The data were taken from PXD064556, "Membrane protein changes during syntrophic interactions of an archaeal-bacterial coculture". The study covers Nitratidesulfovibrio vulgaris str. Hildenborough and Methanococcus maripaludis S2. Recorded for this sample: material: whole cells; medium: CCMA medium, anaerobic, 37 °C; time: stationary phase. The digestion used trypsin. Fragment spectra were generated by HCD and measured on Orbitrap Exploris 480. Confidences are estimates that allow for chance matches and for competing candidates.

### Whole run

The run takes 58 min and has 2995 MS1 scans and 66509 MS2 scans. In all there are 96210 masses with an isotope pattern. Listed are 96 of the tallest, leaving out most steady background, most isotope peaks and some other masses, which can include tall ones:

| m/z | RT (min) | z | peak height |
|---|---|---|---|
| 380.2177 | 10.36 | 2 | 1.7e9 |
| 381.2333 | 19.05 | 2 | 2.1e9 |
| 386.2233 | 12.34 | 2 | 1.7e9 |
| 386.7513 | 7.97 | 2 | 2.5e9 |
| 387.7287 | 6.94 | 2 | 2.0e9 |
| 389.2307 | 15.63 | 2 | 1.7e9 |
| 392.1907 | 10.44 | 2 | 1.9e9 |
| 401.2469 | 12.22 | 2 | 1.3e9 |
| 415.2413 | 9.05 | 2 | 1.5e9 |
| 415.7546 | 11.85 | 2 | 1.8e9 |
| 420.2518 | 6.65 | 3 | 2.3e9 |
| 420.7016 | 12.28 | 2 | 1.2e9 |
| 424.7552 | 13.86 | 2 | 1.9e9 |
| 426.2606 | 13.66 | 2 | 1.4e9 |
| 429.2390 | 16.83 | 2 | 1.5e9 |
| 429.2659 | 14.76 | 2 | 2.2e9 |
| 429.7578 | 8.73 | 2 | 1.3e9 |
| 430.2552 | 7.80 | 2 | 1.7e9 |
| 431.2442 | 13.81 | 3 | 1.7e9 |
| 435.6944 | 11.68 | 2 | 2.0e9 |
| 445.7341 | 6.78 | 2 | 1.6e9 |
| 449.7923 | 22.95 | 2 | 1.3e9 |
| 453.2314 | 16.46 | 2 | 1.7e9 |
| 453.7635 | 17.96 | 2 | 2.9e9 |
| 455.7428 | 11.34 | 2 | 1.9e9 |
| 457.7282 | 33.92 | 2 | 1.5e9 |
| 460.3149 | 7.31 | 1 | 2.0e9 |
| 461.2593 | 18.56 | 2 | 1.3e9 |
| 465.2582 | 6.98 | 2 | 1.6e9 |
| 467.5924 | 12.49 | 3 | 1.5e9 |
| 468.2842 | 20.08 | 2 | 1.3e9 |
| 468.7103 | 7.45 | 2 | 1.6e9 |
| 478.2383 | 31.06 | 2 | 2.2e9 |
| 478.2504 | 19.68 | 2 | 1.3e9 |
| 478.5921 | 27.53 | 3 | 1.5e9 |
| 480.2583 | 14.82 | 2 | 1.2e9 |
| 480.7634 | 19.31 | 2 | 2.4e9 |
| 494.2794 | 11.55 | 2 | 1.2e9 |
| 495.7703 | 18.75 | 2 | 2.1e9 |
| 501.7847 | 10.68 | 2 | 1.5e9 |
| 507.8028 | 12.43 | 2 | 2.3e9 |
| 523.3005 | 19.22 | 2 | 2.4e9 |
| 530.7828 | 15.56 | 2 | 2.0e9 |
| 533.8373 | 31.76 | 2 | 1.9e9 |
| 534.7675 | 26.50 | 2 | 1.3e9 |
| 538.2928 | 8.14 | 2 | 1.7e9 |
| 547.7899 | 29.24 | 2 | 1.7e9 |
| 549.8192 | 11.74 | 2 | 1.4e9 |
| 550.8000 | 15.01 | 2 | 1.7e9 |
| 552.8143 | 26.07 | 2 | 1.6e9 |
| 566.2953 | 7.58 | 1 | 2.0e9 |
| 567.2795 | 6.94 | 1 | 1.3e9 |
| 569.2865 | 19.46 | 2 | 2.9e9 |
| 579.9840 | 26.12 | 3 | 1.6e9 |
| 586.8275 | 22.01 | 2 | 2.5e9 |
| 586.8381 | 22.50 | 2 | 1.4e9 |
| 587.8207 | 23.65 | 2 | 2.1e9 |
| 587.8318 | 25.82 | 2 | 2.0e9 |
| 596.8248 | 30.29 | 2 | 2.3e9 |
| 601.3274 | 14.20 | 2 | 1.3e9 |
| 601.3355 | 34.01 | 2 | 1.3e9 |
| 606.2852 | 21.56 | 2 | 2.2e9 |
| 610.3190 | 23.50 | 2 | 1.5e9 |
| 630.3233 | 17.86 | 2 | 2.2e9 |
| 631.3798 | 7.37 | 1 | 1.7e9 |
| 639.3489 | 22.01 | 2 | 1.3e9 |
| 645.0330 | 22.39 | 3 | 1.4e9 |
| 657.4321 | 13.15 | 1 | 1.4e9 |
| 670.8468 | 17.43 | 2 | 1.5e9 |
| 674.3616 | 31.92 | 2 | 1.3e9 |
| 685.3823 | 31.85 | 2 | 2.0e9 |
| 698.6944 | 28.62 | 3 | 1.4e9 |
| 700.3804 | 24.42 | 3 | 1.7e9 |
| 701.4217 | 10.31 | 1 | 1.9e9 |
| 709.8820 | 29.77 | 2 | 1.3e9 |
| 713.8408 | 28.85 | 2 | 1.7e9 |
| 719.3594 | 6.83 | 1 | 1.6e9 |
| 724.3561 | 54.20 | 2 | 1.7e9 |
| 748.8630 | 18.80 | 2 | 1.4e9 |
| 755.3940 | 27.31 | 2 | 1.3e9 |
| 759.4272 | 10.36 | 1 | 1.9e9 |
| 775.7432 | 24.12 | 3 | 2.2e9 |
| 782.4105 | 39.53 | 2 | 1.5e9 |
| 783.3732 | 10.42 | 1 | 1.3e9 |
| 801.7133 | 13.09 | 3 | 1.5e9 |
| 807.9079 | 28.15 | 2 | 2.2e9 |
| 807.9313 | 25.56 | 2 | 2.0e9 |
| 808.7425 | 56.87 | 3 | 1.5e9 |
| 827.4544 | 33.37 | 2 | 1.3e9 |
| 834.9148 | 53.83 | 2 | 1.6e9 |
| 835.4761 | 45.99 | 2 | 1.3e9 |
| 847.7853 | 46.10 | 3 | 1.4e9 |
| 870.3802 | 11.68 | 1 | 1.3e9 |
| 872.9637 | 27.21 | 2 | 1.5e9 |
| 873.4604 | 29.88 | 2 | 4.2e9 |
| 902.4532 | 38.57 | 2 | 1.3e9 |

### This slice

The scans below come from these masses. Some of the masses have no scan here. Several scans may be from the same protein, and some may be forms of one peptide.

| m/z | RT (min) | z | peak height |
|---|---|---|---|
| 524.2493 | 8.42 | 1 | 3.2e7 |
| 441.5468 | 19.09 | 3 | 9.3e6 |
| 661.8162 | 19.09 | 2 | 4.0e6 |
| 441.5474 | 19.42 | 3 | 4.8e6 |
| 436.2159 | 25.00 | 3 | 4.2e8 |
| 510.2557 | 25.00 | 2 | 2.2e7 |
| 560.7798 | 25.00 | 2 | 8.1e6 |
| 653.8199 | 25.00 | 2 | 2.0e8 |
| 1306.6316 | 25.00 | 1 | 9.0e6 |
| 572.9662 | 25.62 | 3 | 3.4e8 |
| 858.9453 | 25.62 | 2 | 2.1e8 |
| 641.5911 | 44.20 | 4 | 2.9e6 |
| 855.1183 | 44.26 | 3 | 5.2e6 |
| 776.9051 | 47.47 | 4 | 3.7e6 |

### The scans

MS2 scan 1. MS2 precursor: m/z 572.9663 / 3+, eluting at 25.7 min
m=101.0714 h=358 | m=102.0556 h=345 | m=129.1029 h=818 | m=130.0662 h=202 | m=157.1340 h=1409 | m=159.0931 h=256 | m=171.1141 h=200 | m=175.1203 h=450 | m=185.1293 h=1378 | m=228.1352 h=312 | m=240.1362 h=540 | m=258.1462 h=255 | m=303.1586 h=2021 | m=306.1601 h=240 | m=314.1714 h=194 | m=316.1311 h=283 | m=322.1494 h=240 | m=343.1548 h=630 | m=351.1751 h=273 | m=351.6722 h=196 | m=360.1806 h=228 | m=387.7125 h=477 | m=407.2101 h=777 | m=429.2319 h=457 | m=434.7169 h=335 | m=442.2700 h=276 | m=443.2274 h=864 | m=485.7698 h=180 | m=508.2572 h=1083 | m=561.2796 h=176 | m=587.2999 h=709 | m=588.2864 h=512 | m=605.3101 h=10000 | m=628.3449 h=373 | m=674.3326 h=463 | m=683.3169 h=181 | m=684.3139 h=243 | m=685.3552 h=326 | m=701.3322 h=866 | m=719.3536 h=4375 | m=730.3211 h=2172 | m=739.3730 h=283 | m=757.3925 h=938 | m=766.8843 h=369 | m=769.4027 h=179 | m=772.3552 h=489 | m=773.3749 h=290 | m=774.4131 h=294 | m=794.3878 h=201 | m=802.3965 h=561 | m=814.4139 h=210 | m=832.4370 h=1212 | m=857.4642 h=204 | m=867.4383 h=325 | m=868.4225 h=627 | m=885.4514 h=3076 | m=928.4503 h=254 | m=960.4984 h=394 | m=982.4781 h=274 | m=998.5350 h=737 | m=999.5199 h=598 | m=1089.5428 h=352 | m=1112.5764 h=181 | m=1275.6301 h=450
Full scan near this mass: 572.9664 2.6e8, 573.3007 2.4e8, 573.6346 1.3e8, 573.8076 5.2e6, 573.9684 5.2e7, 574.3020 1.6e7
Hits:
* LAEKWEQINPTTMR, probability 99%
Explained peaks: Q immonium 101.0714, E immonium 102.0556, a2 157.1340, W immonium 159.0931, y1 175.1203, b2 185.1293, IN internal 228.1352, EK-18 internal 240.1362, EK internal 258.1462, y5^2 303.1586, y2 306.1601, b3 314.1714, WE internal 316.1311, y6-18^2 351.1751, y6^2 360.1806, y3 407.2101, b7-17^2 434.7169, b4 442.2700, b7^2 443.2274, y4 508.2572, y5-18 587.2999, y5-17 588.2864, y5 605.3101, b5 628.3449, y6 719.3536, b6-18 739.3730, b6 757.3925, y12^2 766.8843, y13^2 802.3965, y7 832.4370, b7-18 867.4383, b7-17 868.4225, b7 885.4514, y8 960.4984, b8 998.5350, y9 1089.5428, b9 1112.5764, y10 1275.6301

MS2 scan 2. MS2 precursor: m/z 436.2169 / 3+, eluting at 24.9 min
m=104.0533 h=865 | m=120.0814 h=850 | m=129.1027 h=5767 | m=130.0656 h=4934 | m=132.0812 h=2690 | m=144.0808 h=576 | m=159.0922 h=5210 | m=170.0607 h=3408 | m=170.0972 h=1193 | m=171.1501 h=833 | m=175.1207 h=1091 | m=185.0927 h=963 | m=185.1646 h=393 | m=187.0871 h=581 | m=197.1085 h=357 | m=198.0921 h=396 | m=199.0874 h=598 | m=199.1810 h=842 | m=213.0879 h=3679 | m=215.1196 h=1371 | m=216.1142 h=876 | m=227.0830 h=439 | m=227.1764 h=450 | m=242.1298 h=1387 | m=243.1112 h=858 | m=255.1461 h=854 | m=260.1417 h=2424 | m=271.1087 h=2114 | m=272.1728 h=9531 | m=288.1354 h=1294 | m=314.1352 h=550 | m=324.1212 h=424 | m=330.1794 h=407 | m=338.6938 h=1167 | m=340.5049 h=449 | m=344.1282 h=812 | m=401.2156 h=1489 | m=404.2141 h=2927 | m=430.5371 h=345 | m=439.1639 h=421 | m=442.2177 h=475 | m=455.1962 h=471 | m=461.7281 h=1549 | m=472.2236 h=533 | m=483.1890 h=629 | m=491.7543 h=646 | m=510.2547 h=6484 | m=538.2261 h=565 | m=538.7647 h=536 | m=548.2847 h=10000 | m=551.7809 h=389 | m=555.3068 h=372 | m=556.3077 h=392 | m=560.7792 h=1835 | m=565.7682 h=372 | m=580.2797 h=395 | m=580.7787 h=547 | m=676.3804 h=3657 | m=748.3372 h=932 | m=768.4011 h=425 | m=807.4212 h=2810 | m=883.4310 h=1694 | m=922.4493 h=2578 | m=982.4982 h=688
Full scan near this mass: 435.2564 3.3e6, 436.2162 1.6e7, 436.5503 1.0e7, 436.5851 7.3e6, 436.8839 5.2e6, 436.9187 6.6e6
Hits:
* WTPDMKFEPR, probability 99%
Explained peaks: M immonium 104.0533, F immonium 120.0814, W immonium 159.0922, y1 175.1207, PD-28 internal 185.0927, PD internal 213.0879, y2-17 255.1461, a2 260.1417, y2 272.1728, b2 288.1354, TPD internal 314.1352, y5-17^2 330.1794, y5^2 338.6938, y8^3 340.5049, PDM internal 344.1282, y3 401.2156, y6^2 404.2141, precursor-17^3 430.5371, y7^2 461.7281, PDMK internal 472.2236, y8^2 510.2547, y4 548.2847, y9^2 560.7792, y5 676.3804, PDMKFE internal 748.3372, y6 807.4212, y7 922.4493

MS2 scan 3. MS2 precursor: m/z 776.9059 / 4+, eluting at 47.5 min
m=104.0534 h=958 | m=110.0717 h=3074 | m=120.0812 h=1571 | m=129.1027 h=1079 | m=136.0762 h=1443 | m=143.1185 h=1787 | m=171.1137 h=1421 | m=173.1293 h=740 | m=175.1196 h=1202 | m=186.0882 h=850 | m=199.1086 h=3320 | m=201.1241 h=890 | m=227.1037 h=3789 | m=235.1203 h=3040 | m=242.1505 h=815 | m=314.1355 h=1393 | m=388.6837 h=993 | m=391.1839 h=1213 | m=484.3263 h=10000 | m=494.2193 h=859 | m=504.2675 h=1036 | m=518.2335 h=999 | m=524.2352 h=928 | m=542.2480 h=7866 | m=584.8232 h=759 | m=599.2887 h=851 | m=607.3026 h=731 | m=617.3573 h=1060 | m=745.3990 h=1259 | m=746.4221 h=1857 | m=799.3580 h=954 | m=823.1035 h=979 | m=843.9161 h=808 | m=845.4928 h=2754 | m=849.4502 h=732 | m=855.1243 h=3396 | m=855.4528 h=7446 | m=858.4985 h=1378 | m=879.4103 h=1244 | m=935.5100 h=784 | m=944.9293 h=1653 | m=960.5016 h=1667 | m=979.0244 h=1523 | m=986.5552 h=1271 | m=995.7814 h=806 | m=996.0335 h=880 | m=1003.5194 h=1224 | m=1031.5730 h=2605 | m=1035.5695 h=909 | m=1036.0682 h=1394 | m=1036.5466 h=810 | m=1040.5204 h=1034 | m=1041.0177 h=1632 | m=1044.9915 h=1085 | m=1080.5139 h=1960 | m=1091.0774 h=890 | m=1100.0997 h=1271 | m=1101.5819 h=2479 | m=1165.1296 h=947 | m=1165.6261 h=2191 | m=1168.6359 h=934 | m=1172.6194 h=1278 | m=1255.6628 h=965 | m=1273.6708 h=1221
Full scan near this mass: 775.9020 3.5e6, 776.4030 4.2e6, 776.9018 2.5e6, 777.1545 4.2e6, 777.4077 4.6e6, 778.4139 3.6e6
Hits:
* PESLDPHMQLSGPILAYSHWVFDPLVR, probability 99%
Explained peaks: M immonium 104.0534, H immonium 110.0717, F immonium 120.0812, Y immonium 136.0762, SL-28 internal 173.1293, y1 175.1196, a2 199.1086, SL internal 201.1241, b2 227.1037, PH internal 235.1203, QL internal 242.1505, b3 314.1355, b7^2 388.6837, y4 484.3263, PHMQ internal 494.2193, b9^2 518.2335, b5-18 524.2352, b5 542.2480, y9^2 584.8232, PHMQL internal 607.3026, y6 746.4221, y7 845.4928, y22^3 855.1243, y22^3 iso1 855.4528, y16^2 935.5100, y17^2 979.0244, y8 1031.5730, y18^2 1035.5695, y18^2 iso1 1036.0682, y19-17^2 1091.0774, y9 1168.6359, y10 1255.6628, y22-17^2 1273.6708

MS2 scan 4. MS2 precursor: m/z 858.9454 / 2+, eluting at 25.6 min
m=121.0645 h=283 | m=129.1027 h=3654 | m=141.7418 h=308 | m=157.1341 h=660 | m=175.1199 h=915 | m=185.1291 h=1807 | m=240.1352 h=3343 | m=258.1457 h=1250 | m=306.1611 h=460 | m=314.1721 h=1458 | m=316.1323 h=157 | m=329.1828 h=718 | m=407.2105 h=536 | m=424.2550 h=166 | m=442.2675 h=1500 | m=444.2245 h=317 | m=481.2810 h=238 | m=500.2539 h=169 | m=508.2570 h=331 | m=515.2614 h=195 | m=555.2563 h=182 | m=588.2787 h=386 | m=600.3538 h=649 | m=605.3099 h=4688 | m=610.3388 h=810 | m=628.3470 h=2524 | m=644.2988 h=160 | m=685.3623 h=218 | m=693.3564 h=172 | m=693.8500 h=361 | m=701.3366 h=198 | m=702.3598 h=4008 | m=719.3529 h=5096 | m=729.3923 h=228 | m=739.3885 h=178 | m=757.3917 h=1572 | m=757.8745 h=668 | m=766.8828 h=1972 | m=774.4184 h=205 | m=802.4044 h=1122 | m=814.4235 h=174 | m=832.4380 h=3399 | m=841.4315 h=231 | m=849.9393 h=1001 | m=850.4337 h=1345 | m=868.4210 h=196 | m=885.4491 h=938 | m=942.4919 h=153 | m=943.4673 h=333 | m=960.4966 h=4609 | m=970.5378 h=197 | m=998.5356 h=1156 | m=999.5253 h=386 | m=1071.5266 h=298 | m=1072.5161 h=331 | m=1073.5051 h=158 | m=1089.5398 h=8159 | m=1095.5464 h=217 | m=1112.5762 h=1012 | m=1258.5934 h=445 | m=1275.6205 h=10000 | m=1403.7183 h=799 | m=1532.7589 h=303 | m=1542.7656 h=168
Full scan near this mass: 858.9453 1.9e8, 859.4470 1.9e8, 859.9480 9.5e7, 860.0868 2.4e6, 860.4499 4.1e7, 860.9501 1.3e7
Same neutral mass as scan 1, at another charge and at about the same time. Recurring here: that scan's y5, y6, y7, y8, y9, y10, y12^2 and y13^2.
Hits:
* LAEKWEQINPTTMR, probability 99%
Explained peaks: a2 157.1341, y1 175.1199, b2 185.1291, EK-18 internal 240.1352, EK internal 258.1457, y2 306.1611, b3 314.1721, WE internal 316.1323, AEK internal 329.1828, y3 407.2105, b4-18 424.2550, b4 442.2675, EKW internal 444.2245, y4 508.2570, AEKW internal 515.2614, y5-17 588.2787, a5 600.3538, y5 605.3099, b5-18 610.3388, b5 628.3470, y11-18^2 693.3564, y11-17^2 693.8500, y6-18 701.3366, y11^2 702.3598, y6 719.3529, a6 729.3923, b6 757.3917, y12-18^2 757.8745, y12^2 766.8828, y13^2 802.4044, y7-18 814.4235, y7 832.4380, precursor-18^2 849.9393, precursor-17^2 850.4337, b7-17 868.4210, b7 885.4491, y8-18 942.4919, y8-17 943.4673, y8 960.4966, a8 970.5378, b8 998.5356, y9-18 1071.5266, y9-17 1072.5161, y9 1089.5398, b9-17 1095.5464, b9 1112.5762, y10-17 1258.5934, y10 1275.6205, y11 1403.7183, y12 1532.7589, b13 1542.7656

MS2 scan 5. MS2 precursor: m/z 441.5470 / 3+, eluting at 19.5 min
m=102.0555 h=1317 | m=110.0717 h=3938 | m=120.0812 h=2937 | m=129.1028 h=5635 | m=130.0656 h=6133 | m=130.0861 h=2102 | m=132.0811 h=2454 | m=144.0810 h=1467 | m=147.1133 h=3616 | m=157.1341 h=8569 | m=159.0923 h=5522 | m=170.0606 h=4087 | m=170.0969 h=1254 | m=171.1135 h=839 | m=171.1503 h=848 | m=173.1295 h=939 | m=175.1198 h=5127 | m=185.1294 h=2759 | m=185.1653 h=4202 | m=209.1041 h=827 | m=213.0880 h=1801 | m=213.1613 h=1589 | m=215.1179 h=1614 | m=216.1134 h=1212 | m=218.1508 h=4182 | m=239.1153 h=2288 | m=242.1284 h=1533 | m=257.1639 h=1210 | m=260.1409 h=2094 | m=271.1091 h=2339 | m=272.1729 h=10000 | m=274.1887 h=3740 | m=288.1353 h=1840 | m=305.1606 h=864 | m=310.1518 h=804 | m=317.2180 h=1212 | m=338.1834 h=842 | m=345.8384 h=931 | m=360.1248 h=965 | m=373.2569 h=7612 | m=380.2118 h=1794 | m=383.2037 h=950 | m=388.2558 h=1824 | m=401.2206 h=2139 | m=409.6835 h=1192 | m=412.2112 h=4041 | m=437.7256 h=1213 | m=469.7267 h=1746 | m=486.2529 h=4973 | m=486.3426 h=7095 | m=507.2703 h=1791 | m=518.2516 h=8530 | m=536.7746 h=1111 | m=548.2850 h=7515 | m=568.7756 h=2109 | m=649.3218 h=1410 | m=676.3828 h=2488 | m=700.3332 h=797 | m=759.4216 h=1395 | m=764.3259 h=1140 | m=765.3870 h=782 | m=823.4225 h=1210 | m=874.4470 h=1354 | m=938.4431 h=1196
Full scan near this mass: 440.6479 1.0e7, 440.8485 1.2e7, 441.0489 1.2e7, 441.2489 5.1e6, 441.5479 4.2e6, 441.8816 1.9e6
Compared with scan 2, this peptide measures about 15.99 Da heavier. Shared peaks include scan 2's b2, y1, y2, y3, y4 and y5. Moved by the same mass, divided by the ion's charge: scan 2's y6 to 823.4225, y6^2 to 412.2112, y7 to 938.4431, y7^2 to 469.7267, y8^2 to 518.2516.
Hits:
* WTPDM(+15.99)KFEPR, probability 99%
Explained peaks: E immonium 102.0555, F immonium 120.0812, W immonium 159.0923, y1 175.1198, a2 260.1409, y2 272.1729, b2 288.1353, y8^3 345.8384, PDM(+15.99) internal 360.1248, y6-64^2 380.2118, y3-18 383.2037, y3 401.2206, y6^2 412.2112, y7-64^2 437.7256, y7^2 469.7267, y8-64^2 486.2529, y8^2 518.2516, y9-64^2 536.7746, y4 548.2850, y9^2 568.7756, y5 676.3828, y6-64 759.4216, y6 823.4225, y7-64 874.4470, y7 938.4431

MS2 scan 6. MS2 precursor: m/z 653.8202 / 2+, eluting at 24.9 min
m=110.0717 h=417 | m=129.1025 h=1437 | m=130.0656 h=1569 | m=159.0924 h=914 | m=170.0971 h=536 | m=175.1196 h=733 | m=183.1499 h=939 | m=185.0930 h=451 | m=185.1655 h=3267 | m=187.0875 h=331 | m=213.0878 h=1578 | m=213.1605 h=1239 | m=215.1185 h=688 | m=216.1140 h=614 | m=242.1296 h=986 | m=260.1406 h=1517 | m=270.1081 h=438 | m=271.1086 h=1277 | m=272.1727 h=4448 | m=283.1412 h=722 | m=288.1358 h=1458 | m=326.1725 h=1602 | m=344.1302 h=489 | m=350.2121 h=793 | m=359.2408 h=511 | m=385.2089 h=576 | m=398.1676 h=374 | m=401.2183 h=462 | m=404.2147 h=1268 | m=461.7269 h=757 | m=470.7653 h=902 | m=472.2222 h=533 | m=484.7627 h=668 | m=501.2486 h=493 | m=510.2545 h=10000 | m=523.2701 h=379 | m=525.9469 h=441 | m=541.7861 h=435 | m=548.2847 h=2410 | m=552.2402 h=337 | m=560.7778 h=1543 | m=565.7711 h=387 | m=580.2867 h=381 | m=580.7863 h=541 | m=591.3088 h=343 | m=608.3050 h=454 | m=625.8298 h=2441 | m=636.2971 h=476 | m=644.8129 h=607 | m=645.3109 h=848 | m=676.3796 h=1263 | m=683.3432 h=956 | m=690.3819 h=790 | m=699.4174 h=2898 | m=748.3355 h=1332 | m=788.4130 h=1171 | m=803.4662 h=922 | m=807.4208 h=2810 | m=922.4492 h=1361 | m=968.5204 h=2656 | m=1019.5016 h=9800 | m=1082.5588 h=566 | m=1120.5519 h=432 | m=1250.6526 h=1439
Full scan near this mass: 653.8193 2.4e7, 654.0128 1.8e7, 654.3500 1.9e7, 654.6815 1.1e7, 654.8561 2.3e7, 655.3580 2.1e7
The same neutral mass as scan 2, in a different charge state and at about the same time. Recurring here: scan 2's y4, y5, y6, y6^2, y7, y7^2, y8^2 and y9^2.
Hits:
* WTPDMKFEPR, probability 99%
Explained peaks: W immonium 159.0924, y1 175.1196, PD-28 internal 185.0930, PD internal 213.0878, a2 260.1406, y2 272.1727, b2 288.1358, PDM internal 344.1302, y3 401.2183, y6^2 404.2147, y7^2 461.7269, PDMK internal 472.2222, y8-18^2 501.2486, y8^2 510.2545, y4 548.2847, y9^2 560.7778, precursor-18^2 644.8129, precursor-17^2 645.3109, y5 676.3796, PDMKFE internal 748.3355, y6 807.4208, y7 922.4492, y8 1019.5016, y9 1120.5519
Another precursor seems to contribute: LVGDPIDPANPGDPKDALR, 3+, precursor 654.01. Ions: b2 213.1605, y3 359.2408, b4 385.2089, y6 699.4174, y9 968.5204, y10 1082.5588, y12 1250.6526

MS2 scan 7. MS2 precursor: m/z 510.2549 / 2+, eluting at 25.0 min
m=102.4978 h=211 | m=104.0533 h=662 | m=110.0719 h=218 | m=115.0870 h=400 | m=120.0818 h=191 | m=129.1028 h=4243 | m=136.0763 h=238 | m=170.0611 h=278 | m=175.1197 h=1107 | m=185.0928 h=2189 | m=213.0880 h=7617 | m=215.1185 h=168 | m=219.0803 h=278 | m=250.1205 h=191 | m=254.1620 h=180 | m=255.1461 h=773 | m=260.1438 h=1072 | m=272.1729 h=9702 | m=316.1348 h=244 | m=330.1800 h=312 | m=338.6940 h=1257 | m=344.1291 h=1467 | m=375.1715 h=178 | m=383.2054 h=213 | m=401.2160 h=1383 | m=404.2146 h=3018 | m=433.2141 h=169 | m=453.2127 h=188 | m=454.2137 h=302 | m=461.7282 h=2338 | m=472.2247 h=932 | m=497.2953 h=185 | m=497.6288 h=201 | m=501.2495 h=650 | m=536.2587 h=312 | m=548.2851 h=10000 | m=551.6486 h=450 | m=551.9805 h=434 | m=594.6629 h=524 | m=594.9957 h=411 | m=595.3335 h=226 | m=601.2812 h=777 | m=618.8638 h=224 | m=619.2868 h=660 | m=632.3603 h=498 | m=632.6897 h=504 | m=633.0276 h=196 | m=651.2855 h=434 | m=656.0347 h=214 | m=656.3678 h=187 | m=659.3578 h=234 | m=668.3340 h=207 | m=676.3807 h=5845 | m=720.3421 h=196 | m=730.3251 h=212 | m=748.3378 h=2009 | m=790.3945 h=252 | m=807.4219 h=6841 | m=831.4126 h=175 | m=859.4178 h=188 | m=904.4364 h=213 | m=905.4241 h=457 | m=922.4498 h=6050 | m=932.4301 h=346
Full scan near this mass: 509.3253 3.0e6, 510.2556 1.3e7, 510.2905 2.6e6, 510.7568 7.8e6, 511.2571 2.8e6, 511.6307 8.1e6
Relative to scan 6, this peptide measures about 287.13 Da lighter. The two peak together, so the shorter may have broken off the longer in the ion source. Recurring here: scan 6's y2, y3, y4, y5, y6, y6^2, y7 and y7^2.
Hits:
* PDMKFEPR, probability 99%
Explained peaks: M immonium 104.0533, F immonium 120.0818, y1 175.1197, a2 185.0928, b2 213.0880, y2-18 254.1620, y2-17 255.1461, MK internal 260.1438, y2 272.1729, a3 316.1348, y5-17^2 330.1800, y5^2 338.6940, b3 344.1291, DMK internal 375.1715, y3-18 383.2054, y3 401.2160, y6^2 404.2146, y7-17^2 453.2127, b4-18 454.2137, y7^2 461.7282, b4 472.2247, precursor-18^2 501.2495, MKFE internal 536.2587, y4 548.2851, b5-18 601.2812, y5-17 659.3578, y5 676.3807, a6 720.3421, b6-18 730.3251, b6 748.3378, y6-17 790.3945, y6 807.4219, y7-18 904.4364, y7-17 905.4241, y7 922.4498

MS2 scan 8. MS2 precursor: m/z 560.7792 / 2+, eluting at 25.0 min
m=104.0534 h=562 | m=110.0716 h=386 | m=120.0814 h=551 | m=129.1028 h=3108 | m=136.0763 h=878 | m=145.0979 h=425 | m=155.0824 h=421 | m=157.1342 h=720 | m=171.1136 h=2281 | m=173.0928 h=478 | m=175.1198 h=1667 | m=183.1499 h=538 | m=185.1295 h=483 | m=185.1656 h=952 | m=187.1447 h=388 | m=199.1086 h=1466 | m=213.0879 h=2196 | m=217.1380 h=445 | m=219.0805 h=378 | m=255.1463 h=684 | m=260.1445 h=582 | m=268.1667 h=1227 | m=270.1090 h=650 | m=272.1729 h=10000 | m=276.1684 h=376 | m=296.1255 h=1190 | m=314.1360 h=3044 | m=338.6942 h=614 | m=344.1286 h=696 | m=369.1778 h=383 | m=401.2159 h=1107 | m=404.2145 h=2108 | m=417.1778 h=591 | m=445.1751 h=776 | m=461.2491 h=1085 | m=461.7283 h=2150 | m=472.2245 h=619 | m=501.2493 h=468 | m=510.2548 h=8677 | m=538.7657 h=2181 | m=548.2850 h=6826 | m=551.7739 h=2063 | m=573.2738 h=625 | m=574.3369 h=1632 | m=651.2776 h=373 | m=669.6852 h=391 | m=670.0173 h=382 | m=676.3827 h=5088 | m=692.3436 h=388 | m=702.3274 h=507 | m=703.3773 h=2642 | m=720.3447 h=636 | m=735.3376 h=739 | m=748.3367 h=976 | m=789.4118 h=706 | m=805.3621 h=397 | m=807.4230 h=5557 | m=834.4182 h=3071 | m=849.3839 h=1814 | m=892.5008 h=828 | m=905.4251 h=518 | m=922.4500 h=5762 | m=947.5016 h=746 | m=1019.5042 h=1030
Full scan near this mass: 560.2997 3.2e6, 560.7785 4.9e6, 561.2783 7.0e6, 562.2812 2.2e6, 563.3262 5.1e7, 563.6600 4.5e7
Relative to scan 7, this peptide measures about 101.05 Da heavier. The two peak together, so the shorter may have broken off the longer in the ion source. The peaks in common include scan 7's y3, y4, y5, y5^2, y6, y6^2, y7 and y7^2. Moved by the same mass: that scan's b2 to 314.1360 (b3 here), b3 to 445.1751 (b4 here), b4 to 573.2738 (b5 here), b6 to 849.3839 (b7 here).
Hits:
* TPDMKFEPR, probability 99%
Explained peaks: M immonium 104.0534, F immonium 120.0814, a2 171.1136, y1 175.1198, b2 199.1086, PD internal 213.0879, y2-17 255.1463, MK internal 260.1445, y2 272.1729, b3-18 296.1255, b3 314.1360, y5^2 338.6942, PDM internal 344.1286, y3 401.2159, y6^2 404.2145, b4 445.1751, y7^2 461.7283, PDMK internal 472.2245, y8-18^2 501.2493, y8^2 510.2548, y4 548.2850, precursor-18^2 551.7739, b5 573.2738, y5 676.3827, a6 692.3436, b6-18 702.3274, b6 720.3447, PDMKFE internal 748.3367, y6-18 789.4118, y6 807.4230, b7 849.3839, y7-17 905.4251, y7 922.4500, y8 1019.5042

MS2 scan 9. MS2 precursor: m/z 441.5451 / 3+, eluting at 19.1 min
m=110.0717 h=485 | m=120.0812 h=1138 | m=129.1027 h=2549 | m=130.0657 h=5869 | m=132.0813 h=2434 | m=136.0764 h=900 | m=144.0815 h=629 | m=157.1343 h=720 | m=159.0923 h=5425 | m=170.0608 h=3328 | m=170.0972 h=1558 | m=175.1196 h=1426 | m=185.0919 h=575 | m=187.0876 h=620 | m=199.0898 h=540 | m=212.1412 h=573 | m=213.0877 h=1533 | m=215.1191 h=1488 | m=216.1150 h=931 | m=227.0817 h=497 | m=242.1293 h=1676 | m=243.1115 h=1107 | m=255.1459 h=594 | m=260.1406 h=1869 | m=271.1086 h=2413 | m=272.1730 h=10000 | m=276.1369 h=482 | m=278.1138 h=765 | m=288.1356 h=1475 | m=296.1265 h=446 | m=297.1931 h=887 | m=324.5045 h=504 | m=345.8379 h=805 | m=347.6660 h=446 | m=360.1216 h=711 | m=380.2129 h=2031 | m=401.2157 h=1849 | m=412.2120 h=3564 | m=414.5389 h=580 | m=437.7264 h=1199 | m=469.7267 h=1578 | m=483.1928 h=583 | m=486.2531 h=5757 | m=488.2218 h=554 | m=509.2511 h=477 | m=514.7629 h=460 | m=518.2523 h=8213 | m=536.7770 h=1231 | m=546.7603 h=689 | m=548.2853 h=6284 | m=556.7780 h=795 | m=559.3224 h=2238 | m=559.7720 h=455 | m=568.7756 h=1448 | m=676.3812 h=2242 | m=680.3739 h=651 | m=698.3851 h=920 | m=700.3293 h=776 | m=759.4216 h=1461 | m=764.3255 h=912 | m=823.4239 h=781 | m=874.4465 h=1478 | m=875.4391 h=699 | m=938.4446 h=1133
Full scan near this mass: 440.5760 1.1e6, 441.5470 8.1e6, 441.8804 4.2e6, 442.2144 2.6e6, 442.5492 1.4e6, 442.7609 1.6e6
Same precursor as scan 5 and at about the same time. The peaks in common include that scan's y5, y6, y6^2, y7, y7^2, y8^2, y8^3 and y9^2.
Hits:
* WTPDM(+15.99)KFEPR, probability 99%
Explained peaks: F immonium 120.0812, W immonium 159.0923, y1 175.1196, PD-28 internal 185.0919, PD internal 213.0877, y2-17 255.1459, a2 260.1406, y2 272.1730, M(+15.99)K internal 276.1369, b2 288.1356, y8^3 345.8379, PDM(+15.99) internal 360.1216, y6-64^2 380.2129, y3 401.2157, y6^2 412.2120, y7-64^2 437.7264, y7^2 469.7267, y8-64^2 486.2531, PDM(+15.99)K internal 488.2218, y8-18^2 509.2511, y8^2 518.2523, y9-64^2 536.7770, y4 548.2853, y9-18^2 559.7720, y9^2 568.7756, y5 676.3812, y6-64 759.4216, y6 823.4239, y7-64 874.4465, y7 938.4446

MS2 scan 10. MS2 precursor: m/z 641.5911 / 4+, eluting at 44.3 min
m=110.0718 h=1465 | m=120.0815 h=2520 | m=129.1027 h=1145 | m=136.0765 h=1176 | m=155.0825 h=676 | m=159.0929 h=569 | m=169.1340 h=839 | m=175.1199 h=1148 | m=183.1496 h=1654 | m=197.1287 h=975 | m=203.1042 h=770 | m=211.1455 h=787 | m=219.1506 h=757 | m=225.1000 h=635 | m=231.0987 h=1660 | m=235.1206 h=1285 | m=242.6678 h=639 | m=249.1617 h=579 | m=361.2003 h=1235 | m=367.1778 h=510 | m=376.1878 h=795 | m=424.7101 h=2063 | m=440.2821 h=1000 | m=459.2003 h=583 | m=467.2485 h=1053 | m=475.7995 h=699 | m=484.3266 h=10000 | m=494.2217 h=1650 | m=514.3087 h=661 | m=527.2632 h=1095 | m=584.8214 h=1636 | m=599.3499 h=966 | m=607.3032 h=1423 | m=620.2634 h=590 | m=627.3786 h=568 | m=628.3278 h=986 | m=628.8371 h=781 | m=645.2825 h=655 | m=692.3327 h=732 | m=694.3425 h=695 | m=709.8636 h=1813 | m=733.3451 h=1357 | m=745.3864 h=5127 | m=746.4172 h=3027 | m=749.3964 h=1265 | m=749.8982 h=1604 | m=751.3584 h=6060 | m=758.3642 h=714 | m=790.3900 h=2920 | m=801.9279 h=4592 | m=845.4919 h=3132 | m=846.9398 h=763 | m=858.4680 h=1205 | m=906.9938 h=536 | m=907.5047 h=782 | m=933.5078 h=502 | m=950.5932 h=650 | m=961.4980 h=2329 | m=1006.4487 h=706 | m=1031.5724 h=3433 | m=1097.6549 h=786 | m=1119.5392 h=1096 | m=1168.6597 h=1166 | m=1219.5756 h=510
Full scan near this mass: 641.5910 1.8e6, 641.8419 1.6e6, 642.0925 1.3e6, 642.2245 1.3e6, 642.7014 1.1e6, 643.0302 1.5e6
Relative to scan 3, the neutral mass is about 541.26 Da lighter. The peaks in common include that scan's y1, y4, y6, y7, y8 and y9^2.
Hits:
* PHMQLSGPILAYSHWVFDPLVR, probability 99%
Explained peaks: H immonium 110.0718, F immonium 120.0815, Y immonium 136.0765, GP internal 155.0825, W immonium 159.0929, y1 175.1199, PI-28 internal 183.1496, PI internal 211.1455, SH internal 225.1000, b2 235.1206, y4^2 242.6678, b7-18^2 367.1778, b7^2 376.1878, b8^2 424.7101, AYSH internal 459.2003, y4 484.3266, b4 494.2217, y9^2 584.8214, y5 599.3499, b5 607.3032, y10^2 628.3278, b6 694.3425, y11^2 709.8636, b7-18 733.3451, y12^2 745.3864, y6 746.4172, b7 751.3584, b14-17^2 758.3642, y13^2 801.9279, y7 845.4919, y14^2 858.4680, y15^2 906.9938, a9 933.5078, b9 961.4980, y8 1031.5724

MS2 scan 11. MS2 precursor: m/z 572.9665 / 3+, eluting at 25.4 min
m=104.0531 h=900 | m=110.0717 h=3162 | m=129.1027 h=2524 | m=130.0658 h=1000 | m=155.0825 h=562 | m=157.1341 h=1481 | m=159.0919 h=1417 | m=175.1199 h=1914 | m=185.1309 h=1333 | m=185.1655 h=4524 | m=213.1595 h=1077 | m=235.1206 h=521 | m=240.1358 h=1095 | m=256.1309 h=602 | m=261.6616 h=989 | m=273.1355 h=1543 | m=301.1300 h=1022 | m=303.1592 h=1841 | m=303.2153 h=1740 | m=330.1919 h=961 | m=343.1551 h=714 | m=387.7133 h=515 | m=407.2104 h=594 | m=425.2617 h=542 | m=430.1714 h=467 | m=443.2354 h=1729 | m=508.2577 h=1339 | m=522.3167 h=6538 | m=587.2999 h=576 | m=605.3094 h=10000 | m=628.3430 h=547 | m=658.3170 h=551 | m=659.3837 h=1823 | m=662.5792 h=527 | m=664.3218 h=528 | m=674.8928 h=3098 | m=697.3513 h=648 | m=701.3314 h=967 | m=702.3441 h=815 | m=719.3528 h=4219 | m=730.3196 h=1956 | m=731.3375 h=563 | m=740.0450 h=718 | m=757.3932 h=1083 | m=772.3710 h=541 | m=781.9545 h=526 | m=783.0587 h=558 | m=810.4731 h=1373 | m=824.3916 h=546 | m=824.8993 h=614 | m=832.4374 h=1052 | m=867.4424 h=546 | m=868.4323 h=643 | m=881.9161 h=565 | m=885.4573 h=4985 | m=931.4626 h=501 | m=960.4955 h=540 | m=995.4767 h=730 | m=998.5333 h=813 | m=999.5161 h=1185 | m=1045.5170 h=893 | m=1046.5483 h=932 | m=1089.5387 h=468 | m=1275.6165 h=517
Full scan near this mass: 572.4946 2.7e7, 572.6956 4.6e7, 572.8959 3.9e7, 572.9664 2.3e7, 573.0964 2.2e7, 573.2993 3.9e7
The same precursor as scan 1 and at about the same time. Shared peaks include that scan's y4, y5, y5^2, y6, y7, y8, y9 and y10.
Hits:
* LAEKWEQINPTTMR, probability 99%
Explained peaks: M immonium 104.0531, a2 157.1341, W immonium 159.0919, y1 175.1199, b2 185.1309, y5^2 303.1592, y3 407.2104, y4 508.2577, y5-18 587.2999, y5 605.3094, b5 628.3430, y6 719.3528, b6 757.3932, y7 832.4374, b7-18 867.4424, b7-17 868.4323, b7 885.4573, y8 960.4955, b8 998.5333, y9 1089.5387, y10 1275.6165

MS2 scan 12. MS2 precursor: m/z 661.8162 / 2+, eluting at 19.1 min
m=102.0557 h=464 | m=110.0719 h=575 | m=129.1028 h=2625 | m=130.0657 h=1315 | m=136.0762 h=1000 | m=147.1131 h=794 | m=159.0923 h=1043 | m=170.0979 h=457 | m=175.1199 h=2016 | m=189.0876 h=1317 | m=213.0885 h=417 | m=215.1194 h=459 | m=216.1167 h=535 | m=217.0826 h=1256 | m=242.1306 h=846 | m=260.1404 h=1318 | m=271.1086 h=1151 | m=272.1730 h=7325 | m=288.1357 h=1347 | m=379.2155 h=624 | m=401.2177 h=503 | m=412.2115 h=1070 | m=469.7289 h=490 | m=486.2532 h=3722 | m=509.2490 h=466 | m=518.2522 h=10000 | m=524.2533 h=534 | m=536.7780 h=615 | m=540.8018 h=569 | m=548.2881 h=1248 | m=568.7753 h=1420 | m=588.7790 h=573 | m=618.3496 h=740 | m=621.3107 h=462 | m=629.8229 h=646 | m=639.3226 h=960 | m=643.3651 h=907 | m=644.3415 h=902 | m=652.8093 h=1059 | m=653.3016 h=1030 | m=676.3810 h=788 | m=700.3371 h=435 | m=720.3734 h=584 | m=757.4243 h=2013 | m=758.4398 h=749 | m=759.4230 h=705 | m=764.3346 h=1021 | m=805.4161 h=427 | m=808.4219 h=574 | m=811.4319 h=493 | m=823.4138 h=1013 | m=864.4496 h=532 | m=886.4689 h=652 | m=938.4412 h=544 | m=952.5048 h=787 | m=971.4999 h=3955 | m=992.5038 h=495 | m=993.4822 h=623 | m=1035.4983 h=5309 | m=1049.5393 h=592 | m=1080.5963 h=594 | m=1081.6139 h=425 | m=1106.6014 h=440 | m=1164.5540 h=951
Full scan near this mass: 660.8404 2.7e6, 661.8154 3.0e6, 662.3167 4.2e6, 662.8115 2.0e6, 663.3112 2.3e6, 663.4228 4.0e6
The same neutral mass as scan 5, at another charge and at about the same time. Shared peaks include that scan's y4, y5, y6, y6^2, y7, y7^2, y8^2 and y9^2.
Hits:
* WTPDM(+15.99)KFEPR, probability 99%
Explained peaks: E immonium 102.0557, W immonium 159.0923, y1 175.1199, PD internal 213.0885, a2 260.1404, y2 272.1730, b2 288.1357, y3 401.2177, y6^2 412.2115, y7^2 469.7289, y8-64^2 486.2532, y8-18^2 509.2490, y8^2 518.2522, y9-64^2 536.7780, y4 548.2881, y9^2 568.7753, precursor-18^2 652.8093, precursor-17^2 653.3016, y5 676.3810, y6-64 759.4230, PDM(+15.99)KFE internal 764.3346, y6 823.4138, y7 938.4412, y8-64 971.4999, y8 1035.4983

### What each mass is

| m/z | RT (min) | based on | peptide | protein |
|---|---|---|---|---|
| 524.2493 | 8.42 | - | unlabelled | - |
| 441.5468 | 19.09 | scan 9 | WTPDM(+15.99)KFEPR | Oligopeptide/dipeptide ABC transporter, periplasmic oligopeptide/dipeptide-binding protein (Q72FP4) |
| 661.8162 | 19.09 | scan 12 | WTPDM(+15.99)KFEPR | Oligopeptide/dipeptide ABC transporter, periplasmic oligopeptide/dipeptide-binding protein (Q72FP4) |
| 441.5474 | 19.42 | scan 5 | WTPDM(+15.99)KFEPR | Oligopeptide/dipeptide ABC transporter, periplasmic oligopeptide/dipeptide-binding protein (Q72FP4) |
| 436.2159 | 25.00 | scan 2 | WTPDMKFEPR | Oligopeptide/dipeptide ABC transporter, periplasmic oligopeptide/dipeptide-binding protein (Q72FP4) |
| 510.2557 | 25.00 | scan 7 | PDMKFEPR | Oligopeptide/dipeptide ABC transporter, periplasmic oligopeptide/dipeptide-binding protein (Q72FP4) |
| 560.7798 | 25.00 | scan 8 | TPDMKFEPR | Oligopeptide/dipeptide ABC transporter, periplasmic oligopeptide/dipeptide-binding protein (Q72FP4) |
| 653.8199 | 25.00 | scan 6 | WTPDMKFEPR | Oligopeptide/dipeptide ABC transporter, periplasmic oligopeptide/dipeptide-binding protein (Q72FP4) |
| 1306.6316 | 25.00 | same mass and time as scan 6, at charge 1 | WTPDMKFEPR | Oligopeptide/dipeptide ABC transporter, periplasmic oligopeptide/dipeptide-binding protein (Q72FP4) |
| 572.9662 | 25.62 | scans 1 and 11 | LAEKWEQINPTTMR | Oligopeptide/dipeptide ABC transporter, periplasmic oligopeptide/dipeptide-binding protein (Q72FP4) |
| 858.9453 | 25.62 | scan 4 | LAEKWEQINPTTMR | Oligopeptide/dipeptide ABC transporter, periplasmic oligopeptide/dipeptide-binding protein (Q72FP4) |
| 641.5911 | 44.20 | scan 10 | PHMQLSGPILAYSHWVFDPLVR | Oligopeptide/dipeptide ABC transporter, periplasmic oligopeptide/dipeptide-binding protein (Q72FP4) |
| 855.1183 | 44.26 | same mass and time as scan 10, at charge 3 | PHMQLSGPILAYSHWVFDPLVR | Oligopeptide/dipeptide ABC transporter, periplasmic oligopeptide/dipeptide-binding protein (Q72FP4) |
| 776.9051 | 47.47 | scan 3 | PESLDPHMQLSGPILAYSHWVFDPLVR | Oligopeptide/dipeptide ABC transporter, periplasmic oligopeptide/dipeptide-binding protein (Q72FP4) |

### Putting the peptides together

- Scans 1, 2, 3, 4, 5, 6, 7, 8, 9, 10, 11 and 12: 6 peptides of Oligopeptide/dipeptide ABC transporter, periplasmic oligopeptide/dipeptide-binding protein (DVU_0169, Q72FP4, Nitratidesulfovibrio vulgaris). These scans cover residues 38-88 of its 520 residues.